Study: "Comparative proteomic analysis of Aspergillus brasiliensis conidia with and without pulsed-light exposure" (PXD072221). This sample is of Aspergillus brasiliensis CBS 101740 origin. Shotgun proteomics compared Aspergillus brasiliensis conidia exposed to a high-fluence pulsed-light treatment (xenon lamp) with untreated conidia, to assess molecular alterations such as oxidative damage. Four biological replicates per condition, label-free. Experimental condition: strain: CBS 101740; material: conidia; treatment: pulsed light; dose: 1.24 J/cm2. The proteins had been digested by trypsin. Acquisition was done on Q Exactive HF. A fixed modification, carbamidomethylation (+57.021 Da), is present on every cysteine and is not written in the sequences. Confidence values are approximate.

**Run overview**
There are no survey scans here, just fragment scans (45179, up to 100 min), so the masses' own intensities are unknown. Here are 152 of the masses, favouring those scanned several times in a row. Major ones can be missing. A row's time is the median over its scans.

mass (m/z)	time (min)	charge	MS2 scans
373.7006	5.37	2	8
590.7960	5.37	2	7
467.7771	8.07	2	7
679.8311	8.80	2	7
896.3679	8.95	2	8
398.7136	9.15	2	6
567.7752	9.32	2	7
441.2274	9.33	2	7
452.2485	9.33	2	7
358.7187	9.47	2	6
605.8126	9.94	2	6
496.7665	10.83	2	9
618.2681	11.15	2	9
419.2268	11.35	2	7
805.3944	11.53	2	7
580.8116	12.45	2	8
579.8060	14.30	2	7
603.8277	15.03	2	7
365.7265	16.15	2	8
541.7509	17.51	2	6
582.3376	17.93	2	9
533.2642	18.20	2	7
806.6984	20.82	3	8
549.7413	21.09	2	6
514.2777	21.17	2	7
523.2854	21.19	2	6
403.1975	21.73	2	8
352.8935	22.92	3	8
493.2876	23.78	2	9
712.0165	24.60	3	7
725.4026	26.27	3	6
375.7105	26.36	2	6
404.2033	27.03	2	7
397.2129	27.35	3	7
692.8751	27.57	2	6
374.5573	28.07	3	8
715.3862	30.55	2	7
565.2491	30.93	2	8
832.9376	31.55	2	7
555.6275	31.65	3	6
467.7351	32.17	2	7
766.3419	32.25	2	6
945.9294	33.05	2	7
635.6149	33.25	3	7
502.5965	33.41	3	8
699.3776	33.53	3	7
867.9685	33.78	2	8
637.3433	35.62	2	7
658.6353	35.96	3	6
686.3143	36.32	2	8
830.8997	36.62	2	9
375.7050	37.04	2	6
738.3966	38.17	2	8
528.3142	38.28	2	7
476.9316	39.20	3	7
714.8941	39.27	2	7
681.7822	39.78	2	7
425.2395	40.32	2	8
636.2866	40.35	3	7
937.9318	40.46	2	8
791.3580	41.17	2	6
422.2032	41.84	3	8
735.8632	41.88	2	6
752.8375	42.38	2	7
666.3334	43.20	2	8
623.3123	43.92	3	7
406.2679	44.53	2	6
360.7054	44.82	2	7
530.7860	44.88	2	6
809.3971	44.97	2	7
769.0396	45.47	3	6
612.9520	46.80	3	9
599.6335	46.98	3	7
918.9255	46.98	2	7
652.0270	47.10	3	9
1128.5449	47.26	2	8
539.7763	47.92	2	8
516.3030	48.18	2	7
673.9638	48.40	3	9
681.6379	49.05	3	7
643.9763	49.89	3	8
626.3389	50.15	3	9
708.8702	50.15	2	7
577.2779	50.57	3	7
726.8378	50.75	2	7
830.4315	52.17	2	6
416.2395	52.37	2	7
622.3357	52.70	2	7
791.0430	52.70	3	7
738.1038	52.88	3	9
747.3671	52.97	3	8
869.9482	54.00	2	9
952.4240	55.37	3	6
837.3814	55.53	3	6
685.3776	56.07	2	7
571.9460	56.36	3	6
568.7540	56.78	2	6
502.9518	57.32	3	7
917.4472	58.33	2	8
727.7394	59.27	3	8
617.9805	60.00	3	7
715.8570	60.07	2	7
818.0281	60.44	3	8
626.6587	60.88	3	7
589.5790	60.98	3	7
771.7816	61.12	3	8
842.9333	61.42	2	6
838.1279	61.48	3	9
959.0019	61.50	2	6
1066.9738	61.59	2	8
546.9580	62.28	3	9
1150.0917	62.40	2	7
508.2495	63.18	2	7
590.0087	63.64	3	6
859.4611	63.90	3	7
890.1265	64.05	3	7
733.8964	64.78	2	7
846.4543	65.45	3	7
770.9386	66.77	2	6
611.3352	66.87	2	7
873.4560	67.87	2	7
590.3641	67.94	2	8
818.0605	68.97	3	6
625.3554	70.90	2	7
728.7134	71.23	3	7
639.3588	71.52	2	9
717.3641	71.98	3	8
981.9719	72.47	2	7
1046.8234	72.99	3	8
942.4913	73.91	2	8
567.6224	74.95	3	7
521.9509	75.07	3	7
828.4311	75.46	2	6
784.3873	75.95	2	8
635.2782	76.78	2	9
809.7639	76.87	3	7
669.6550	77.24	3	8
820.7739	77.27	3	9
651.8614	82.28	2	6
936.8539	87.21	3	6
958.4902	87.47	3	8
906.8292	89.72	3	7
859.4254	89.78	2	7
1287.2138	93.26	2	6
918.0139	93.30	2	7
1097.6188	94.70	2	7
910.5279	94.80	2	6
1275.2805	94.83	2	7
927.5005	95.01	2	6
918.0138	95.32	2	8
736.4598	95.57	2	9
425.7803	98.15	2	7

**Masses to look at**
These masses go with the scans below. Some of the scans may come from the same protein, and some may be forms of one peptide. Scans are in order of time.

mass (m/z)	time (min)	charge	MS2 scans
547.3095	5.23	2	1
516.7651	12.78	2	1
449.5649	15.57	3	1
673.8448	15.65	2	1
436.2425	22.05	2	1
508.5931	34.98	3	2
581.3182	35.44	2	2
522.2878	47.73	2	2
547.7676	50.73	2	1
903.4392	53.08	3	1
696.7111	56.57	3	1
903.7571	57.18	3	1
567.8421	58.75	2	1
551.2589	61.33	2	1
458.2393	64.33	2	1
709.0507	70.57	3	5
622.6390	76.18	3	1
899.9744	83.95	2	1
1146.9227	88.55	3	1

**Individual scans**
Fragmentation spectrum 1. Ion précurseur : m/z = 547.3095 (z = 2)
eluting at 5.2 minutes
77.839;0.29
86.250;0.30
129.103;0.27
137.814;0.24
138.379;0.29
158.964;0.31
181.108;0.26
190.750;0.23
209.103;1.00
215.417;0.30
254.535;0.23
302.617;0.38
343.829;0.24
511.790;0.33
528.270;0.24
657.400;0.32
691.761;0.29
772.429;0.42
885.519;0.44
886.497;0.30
Shortlist:
#1 AHLDGSKPIR - highly likely, 90%
Matched peaks:
| m/z | ion |
|---|---|
| 657.400 | y6 |
| 772.429 | y7 +D |
| 885.519 | y8 +L |
| 511.790 | y9++ +H |
| 209.103 | b2 +AH |
| 181.108 | a2 |

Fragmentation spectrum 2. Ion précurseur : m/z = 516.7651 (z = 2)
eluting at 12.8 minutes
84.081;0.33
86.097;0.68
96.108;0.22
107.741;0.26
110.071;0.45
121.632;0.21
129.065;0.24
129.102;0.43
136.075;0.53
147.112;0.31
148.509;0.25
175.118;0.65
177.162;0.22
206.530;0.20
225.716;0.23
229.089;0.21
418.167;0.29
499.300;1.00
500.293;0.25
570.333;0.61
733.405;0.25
Shortlist:
#1 AGGNYAPVQR - almost certain, 99%
Matched peaks:
| m/z | ion |
|---|---|
| 175.118 | y1 +R |
| 499.300 | y4 +PVQ |
| 570.333 | y5 +A |
| 733.405 | y6 +Y |
| 129.065 | b2 +AG |
| 136.075 | imm Y |

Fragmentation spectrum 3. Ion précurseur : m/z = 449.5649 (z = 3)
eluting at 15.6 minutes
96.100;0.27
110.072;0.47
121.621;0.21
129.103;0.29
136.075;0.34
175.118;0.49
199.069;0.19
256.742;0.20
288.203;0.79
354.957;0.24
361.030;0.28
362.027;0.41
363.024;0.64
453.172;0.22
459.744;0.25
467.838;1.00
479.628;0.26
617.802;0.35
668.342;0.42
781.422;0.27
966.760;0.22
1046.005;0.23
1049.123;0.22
Shortlist:
#1 LADEHLQHDLR - almost certain, 99%
Matched peaks:
| m/z | ion |
|---|---|
| 175.118 | y1 +R |
| 288.203 | y2 +L |
| 668.342 | y5 +QHD |
| 781.422 | y6 +L |
| 459.744 | y7++ +H |
| 453.172 | int ADEH |
| 110.072 | imm H |

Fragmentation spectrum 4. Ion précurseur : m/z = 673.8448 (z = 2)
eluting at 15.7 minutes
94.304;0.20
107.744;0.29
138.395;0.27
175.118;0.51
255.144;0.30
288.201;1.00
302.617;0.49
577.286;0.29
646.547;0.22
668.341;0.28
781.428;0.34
The same neutral mass as scan 3, at another charge and at about the same time. Recurring here: scan 3's y1, y2, y5 and y6.
Shortlist:
#1 LADEHLQHDLR - highly likely, 90%
Matched peaks:
| m/z | ion |
|---|---|
| 175.118 | y1 +R |
| 288.201 | y2 +L |
| 668.341 | y5 +QHD |
| 781.428 | y6 +L |

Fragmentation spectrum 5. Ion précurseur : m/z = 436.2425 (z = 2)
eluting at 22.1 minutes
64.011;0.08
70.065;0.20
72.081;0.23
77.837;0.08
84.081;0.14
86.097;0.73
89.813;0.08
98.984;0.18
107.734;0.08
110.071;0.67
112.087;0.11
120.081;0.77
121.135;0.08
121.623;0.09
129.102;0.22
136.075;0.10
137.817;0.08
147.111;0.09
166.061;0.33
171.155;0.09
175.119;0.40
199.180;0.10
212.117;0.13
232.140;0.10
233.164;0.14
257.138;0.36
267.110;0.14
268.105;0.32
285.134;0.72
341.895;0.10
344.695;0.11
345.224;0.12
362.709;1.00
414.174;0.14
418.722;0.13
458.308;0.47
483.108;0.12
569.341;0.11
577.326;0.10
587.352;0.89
Shortlist:
#1 FHELAVR - almost certain, 99%
Matched peaks:
| m/z | ion |
|---|---|
| 175.119 | y1 +R |
| 345.224 | y3 +AV |
| 458.308 | y4 +L |
| 587.352 | y5 +E |
| 362.709 | y6++ +H |
| 285.134 | b2 +FH |
| 414.174 | b3 +E |
| 569.341 | y5-H2O |
| 257.138 | a2 |
| 267.110 | int HE |
| 72.081 | imm V |
| 86.097 | imm L/I |
| 110.071 | imm H |
| 112.087 | imm R-NH3 |
| 120.081 | imm F |

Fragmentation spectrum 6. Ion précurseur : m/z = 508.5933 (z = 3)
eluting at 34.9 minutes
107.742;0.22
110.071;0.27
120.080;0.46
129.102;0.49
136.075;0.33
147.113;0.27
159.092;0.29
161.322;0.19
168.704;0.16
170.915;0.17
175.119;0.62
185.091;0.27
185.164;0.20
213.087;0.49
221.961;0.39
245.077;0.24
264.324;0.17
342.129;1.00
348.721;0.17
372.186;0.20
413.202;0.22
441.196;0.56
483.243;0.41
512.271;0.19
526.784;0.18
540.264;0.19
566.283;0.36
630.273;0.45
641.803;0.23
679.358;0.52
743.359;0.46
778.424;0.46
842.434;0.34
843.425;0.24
Shortlist:
#1 GAIPDEVVIM(ox)GNHR - highly likely, 90%
Matched peaks:
| m/z | ion |
|---|---|
| 175.119 | y1 +R |
| 483.243 | y4 +GNH |
| 630.273 | y5 +M(ox) |
| 743.359 | y6 +I |
| 372.186 | y6++ |
| 842.434 | y7 +V |
| 641.803 | y11++ |
| 679.358 | y6-CH4SO |
| 413.202 | y7-NH3++ |
| 342.129 | int PDE |
| 441.196 | int PDEV |
| 540.264 | int PDEVV |
| 110.071 | imm H |

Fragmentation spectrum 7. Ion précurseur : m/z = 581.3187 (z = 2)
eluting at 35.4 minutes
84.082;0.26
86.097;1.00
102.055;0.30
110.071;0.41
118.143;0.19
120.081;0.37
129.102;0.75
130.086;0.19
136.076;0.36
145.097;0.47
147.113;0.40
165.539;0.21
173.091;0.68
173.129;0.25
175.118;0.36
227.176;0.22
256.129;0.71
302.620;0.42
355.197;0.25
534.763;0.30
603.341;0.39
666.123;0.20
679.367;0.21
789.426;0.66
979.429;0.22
Shortlist: no peptide assigned

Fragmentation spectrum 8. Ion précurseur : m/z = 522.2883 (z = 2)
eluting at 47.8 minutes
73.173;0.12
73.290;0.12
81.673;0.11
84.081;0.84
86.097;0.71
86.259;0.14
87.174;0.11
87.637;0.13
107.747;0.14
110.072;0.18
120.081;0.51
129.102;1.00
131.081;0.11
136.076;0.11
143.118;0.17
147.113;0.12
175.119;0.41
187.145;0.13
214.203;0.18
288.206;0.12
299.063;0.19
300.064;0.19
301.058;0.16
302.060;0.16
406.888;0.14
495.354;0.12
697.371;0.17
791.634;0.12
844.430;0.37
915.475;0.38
Shortlist:
#1 KAFFEVFR - almost certain, 99%
Matched peaks:
| m/z | ion |
|---|---|
| 175.119 | y1 +R |
| 697.371 | y5 |
| 844.430 | y6 +F |
| 915.475 | y7 +A |
| 84.081 | imm K-NH3 |
| 120.081 | imm F |

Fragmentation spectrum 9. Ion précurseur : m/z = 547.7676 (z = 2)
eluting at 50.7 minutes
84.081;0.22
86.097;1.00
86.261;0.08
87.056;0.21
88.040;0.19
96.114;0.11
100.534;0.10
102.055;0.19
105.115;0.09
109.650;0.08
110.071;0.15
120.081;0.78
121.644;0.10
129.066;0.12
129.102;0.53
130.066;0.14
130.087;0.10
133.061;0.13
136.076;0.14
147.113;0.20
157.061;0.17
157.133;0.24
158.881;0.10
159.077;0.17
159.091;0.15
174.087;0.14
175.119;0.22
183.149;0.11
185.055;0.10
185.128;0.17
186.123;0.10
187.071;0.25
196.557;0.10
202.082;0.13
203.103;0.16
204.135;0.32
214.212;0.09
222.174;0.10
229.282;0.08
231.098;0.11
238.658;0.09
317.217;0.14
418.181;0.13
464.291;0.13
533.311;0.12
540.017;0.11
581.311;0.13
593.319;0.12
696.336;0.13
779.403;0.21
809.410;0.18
Shortlist:
#1 NSNWEFLGK - almost certain, 99%
Matched peaks:
| m/z | ion |
|---|---|
| 147.113 | y1 +K |
| 204.135 | y2 +G |
| 317.217 | y3 +L |
| 464.291 | y4 +F |
| 593.319 | y5 +E |
| 779.403 | y6 +W |
| 202.082 | b2 +NS |
| 129.102 | y1-H2O |
| 130.087 | y1-NH3 |
| 186.123 | y2-H2O |
| 185.055 | b2-NH3 |
| 87.056 | a1 |
| 174.087 | a2 |
| 84.081 | imm K-NH3 |
| 86.097 | imm L/I |
| 102.055 | imm E |
| 120.081 | imm F |
| 159.091 | imm W |

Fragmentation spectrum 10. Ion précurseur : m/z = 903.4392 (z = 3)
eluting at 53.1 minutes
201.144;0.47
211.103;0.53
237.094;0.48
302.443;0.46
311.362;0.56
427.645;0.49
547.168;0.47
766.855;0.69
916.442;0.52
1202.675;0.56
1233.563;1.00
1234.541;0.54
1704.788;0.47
Shortlist:
#1 GSTQFLSIAPGDPTTPGYPSKPGCDR as its M+2 isotope - about even, 60%
#2 another sequence or form - about even, 40%
Matched peaks:
| m/z | ion |
|---|---|
| 916.442 | y8 |
| 1233.563 | y11 +PGY |
| 766.855 | y14++ +PTT |
| 1704.788 | y16 +GD |

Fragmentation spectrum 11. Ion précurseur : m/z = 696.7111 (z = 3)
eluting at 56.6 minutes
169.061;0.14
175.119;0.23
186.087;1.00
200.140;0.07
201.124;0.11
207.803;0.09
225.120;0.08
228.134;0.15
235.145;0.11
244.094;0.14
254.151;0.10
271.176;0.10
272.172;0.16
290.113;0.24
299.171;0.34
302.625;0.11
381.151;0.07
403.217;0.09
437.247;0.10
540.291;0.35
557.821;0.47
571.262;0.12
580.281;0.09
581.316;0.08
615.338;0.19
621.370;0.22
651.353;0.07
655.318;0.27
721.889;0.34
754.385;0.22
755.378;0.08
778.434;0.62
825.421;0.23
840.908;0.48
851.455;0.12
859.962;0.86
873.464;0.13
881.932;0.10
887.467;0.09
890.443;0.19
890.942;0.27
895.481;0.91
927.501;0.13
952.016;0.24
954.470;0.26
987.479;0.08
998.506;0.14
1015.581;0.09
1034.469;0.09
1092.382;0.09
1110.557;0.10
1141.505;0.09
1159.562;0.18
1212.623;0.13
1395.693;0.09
Shortlist:
#1 ANIAYLNVDVAASGTSLRPR - almost certain, 99%
Matched peaks:
| m/z | ion |
|---|---|
| 175.119 | y1 +R |
| 272.172 | y2 +P |
| 437.247 | y8++ |
| 557.821 | y11++ +VAA |
| 615.338 | y12++ +D |
| 721.889 | y14++ +NV |
| 778.434 | y15++ +L |
| 859.962 | y16++ +Y |
| 895.481 | y17++ +A |
| 952.016 | y18++ +I |
| 186.087 | b2 +AN |
| 299.171 | b3 +I |
| 927.501 | y9-NH3 |
| 1212.623 | y12-NH3 |
| 851.455 | y16-NH3++ |
| 169.061 | b2-NH3 |
| 271.176 | a3 |
| 200.140 | int NI-CO |
| 201.124 | int SL |
| 228.134 | int NI |

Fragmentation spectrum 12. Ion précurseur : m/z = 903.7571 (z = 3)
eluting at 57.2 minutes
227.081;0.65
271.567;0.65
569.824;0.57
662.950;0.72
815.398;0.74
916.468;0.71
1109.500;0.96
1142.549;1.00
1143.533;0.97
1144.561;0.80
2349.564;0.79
Shortlist:
#1 LFCISGHVNNPCTVEEEM(ox)SISLR as its M+1 isotope - about even, 60%
#2 another sequence or form - about even, 40%
Matched peaks:
| m/z | ion |
|---|---|
| 1109.500 | y9 |
| 815.398 | b7 |
| 1142.549 | b10 +VNN |
| 916.468 | y8-CH4SO |

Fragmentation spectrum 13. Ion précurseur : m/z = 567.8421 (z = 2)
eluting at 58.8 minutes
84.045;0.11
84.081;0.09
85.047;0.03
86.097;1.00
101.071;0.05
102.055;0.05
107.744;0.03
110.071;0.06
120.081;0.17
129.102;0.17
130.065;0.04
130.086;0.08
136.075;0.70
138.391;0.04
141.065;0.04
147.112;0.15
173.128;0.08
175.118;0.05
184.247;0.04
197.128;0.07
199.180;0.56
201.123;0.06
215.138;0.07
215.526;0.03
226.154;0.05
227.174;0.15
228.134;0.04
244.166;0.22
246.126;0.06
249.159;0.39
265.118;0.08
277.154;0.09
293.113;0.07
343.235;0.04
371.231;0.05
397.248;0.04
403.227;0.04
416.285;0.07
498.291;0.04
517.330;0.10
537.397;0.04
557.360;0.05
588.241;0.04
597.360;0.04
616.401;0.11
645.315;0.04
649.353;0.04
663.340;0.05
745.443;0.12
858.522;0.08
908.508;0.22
Shortlist:
#1 LIYEVTGLVK - almost certain, 99%
Matched peaks:
| m/z | ion |
|---|---|
| 147.112 | y1 +K |
| 416.285 | y4 +GLV |
| 517.330 | y5 +T |
| 616.401 | y6 +V |
| 745.443 | y7 +E |
| 908.508 | y8 +Y |
| 227.174 | b2 +LI |
| 129.102 | y1-H2O |
| 130.086 | y1-NH3 |
| 199.180 | a2 |
| 173.128 | int VT-CO |
| 201.123 | int VT |
| 249.159 | int IY-CO |
| 265.118 | int YE-CO |
| 277.154 | int IY |
| 293.113 | int YE |
| 84.045 | imm E-H2O |
| 84.081 | imm K-NH3 |
| 86.097 | imm L/I |
| 102.055 | imm E |
| 136.075 | imm Y |

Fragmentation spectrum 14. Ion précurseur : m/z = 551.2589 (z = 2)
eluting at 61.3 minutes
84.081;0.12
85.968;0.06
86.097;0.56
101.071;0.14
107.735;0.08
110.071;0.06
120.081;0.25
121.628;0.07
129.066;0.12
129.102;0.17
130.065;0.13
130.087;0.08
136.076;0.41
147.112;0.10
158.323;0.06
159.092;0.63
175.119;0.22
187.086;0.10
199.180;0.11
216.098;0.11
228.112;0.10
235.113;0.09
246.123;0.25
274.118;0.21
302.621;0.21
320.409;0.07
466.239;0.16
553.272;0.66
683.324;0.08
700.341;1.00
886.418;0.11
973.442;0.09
Shortlist:
#1 GASWFSSFGR - almost certain, 99%
Matched peaks:
| m/z | ion |
|---|---|
| 175.119 | y1 +R |
| 466.239 | y4 +SFG |
| 553.272 | y5 +S |
| 700.341 | y6 +F |
| 886.418 | y7 +W |
| 973.442 | y8 +S |
| 129.066 | b2 +GA |
| 216.098 | b3 +S |
| 101.071 | a2 |
| 246.123 | int SW-CO |
| 274.118 | int SW |
| 120.081 | imm F |
| 159.092 | imm W |

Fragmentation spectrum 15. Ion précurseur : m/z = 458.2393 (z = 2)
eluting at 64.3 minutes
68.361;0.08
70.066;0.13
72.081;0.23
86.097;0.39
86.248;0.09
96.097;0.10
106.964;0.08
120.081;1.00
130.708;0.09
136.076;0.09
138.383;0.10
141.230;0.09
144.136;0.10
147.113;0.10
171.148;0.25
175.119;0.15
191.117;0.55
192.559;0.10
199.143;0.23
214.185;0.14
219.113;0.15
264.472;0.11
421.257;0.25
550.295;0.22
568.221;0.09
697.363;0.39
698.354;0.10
Shortlist:
#1 AFFEVFR - almost certain, 98%
Matched peaks:
| m/z | ion |
|---|---|
| 175.119 | y1 +R |
| 421.257 | y3 +VF |
| 550.295 | y4 +E |
| 697.363 | y5 +F |
| 219.113 | b2 +AF |
| 191.117 | a2 |
| 72.081 | imm V |
| 120.081 | imm F |

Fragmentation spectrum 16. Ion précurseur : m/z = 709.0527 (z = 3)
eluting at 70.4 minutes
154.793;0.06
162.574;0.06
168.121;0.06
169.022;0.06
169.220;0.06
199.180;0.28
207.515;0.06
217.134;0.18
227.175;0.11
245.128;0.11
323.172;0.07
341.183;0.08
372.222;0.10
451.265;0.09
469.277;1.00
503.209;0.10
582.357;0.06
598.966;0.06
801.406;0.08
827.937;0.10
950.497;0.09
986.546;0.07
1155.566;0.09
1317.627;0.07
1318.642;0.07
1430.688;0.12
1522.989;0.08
Shortlist:
#1 ILPFEEIKTEDDLIPPGAK - highly likely, 90%
Matched peaks:
| m/z | ion |
|---|---|
| 372.222 | y4 |
| 469.277 | y5 +P |
| 582.357 | y6 +I |
| 827.937 | y15++ |
| 227.175 | b2 +IL |
| 1430.688 | b12 |
| 199.180 | a2 |
| 217.134 | int PF-CO |
| 245.128 | int PF |
| 323.172 | int PPGA |
| 503.209 | int PFEE |

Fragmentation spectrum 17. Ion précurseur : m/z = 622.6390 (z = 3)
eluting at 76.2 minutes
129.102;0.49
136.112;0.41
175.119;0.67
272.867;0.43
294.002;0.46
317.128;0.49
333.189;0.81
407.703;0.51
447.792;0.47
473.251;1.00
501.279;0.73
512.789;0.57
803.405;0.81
Shortlist:
#1 MQGIDIFDMRPLDASR as its M+1 isotope - highly likely, 85%
#2 another sequence or form - less likely, 15%
Matched peaks:
| m/z | ion |
|---|---|
| 175.119 | y1 +R |
| 333.189 | y3 +AS |
| 473.251 | y8++ |
| 803.405 | y14++ |
| 317.128 | b3 +MQG |

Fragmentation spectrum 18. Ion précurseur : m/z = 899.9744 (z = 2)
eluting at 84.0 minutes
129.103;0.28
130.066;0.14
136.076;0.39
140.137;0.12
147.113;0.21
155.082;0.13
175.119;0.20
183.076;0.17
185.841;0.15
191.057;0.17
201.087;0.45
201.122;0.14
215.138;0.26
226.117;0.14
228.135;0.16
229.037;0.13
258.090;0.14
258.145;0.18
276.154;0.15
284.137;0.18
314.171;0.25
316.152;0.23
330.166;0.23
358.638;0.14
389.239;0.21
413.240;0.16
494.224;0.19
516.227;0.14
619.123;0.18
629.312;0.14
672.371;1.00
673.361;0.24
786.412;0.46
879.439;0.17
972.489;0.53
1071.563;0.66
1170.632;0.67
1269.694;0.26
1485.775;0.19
Shortlist:
#1 EALTDVVVWNPWIEK - almost certain, 99%
Matched peaks:
| m/z | ion |
|---|---|
| 147.113 | y1 +K |
| 276.154 | y2 +E |
| 389.239 | y3 +I |
| 672.371 | y5 +PW |
| 786.412 | y6 +N |
| 972.489 | y7 +W |
| 1071.563 | y8 +V |
| 1170.632 | y9 +V |
| 1269.694 | y10 +V |
| 1485.775 | y12 +TD |
| 201.087 | b2 +EA |
| 314.171 | b3 +L |
| 629.312 | b6 +TDV |
| 129.103 | y1-H2O |
| 258.145 | y2-H2O |
| 183.076 | b2-H2O |
| 215.138 | int LT |
| 284.137 | int PW |
| 316.152 | int TDV |
| 330.166 | int LTD |
| 413.240 | int DVVV |

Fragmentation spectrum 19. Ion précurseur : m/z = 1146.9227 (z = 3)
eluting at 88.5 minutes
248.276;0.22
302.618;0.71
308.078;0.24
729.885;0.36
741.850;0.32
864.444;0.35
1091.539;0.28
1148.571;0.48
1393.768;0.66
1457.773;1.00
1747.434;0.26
Shortlist:
#1 TAGYEVLNSFVNNAAIDSIPLVGNLSDVM(ox)LQR as its M+2 isotope - about even, 55%
#2 another sequence or form - about even, 45%
Matched peaks:
| m/z | ion |
|---|---|
| 1091.539 | y9 |
| 1148.571 | y10 +G |
| 1457.773 | y13 +PLV |

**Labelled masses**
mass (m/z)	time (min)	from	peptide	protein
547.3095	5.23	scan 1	AHLDGSKPIR	Glucose-6-phosphate 1-epimerase (A0A1L9UHH0)
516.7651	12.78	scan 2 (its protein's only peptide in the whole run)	AGGNYAPVQR	Branched-chain amino acid aminotransferase (A0A1L9USV1) (rests on one peptide)
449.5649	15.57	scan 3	LADEHLQHDLR	Uncharacterized protein (A0A1L9V0E2)
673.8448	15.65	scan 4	LADEHLQHDLR	Uncharacterized protein (A0A1L9V0E2)
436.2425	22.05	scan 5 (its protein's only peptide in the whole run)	FHELAVR	Ras-GAP domain-containing protein (A0A1L9UN94) (rests on one peptide)
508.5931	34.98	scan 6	GAIPDEVVIM(ox)GNHR	Peptidase M28 domain-containing protein (A0A1L9UFV9)
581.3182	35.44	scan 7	no label	-
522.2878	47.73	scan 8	KAFFEVFR	Uncharacterized protein (A0A1L9V0E2)
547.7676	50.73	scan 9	NSNWEFLGK	Glucose-6-phosphate 1-epimerase (A0A1L9UHH0)
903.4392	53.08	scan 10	GSTQFLSIAPGDPTTPGYPSKPGCDR as its M+2 isotope (uncertain)	Peptidase M28 domain-containing protein (A0A1L9UFV9), if the peptide is right
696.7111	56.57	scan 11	ANIAYLNVDVAASGTSLRPR	Peptidase M28 domain-containing protein (A0A1L9UFV9)
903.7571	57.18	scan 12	LFCISGHVNNPCTVEEEM(ox)SISLR as its M+1 isotope (uncertain)	NADH dehydrogenase [ubiquinone] flavoprotein 1, mitochondrial (A0A1L9UHB0), if the peptide is right
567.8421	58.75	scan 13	LIYEVTGLVK	Peptidase M28 domain-containing protein (A0A1L9UFV9)
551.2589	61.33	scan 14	GASWFSSFGR	NADH dehydrogenase [ubiquinone] flavoprotein 1, mitochondrial (A0A1L9UHB0)
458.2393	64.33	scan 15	AFFEVFR	Uncharacterized protein (A0A1L9V0E2)
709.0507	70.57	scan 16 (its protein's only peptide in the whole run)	ILPFEEIKTEDDLIPPGAK	Cytochrome c oxidase subunit 4, mitochondrial (A0A1L9UM82) (rests on one peptide)
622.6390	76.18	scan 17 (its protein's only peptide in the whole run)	MQGIDIFDMRPLDASR as its M+1 isotope	Cytochrome c oxidase subunit 4, mitochondrial (A0A1L9UM82) (rests on one peptide)
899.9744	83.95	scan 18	EALTDVVVWNPWIEK	Glucose-6-phosphate 1-epimerase (A0A1L9UHH0)
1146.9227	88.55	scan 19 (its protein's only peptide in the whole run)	TAGYEVLNSFVNNAAIDSIPLVGNLSDVM(ox)LQR as its M+2 isotope (uncertain)	Importin-95 (A0A1L9UR95), if the peptide is right (rests on one peptide)

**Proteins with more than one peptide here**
- Scans 1, 9 and 18: 3 peptides of Glucose-6-phosphate 1-epimerase (ASPBRDRAFT_55782, A0A1L9UHH0). These scans cover residues 65-74, 104-112 and 260-274 of its 320 residues.
- Scans 3, 4, 8 and 15: 3 peptides of Uncharacterized protein (ASPBRDRAFT_25073, A0A1L9V0E2). These scans cover residues 19-29 and 70-77 of its 182 residues.
- Scans 6, 11 and 13: 3 peptides of Peptidase M28 domain-containing protein (ASPBRDRAFT_44760, A0A1L9UFV9). These scans cover residues 410-423, 491-510 and 518-527 of its 781 residues. Scan 10 may belong here too.
- Scans 16 and 17: 2 peptides of Cytochrome c oxidase subunit 4, mitochondrial (ASPBRDRAFT_123195, A0A1L9UM82). These scans cover residues 44-62 and 85-100 of its 194 residues.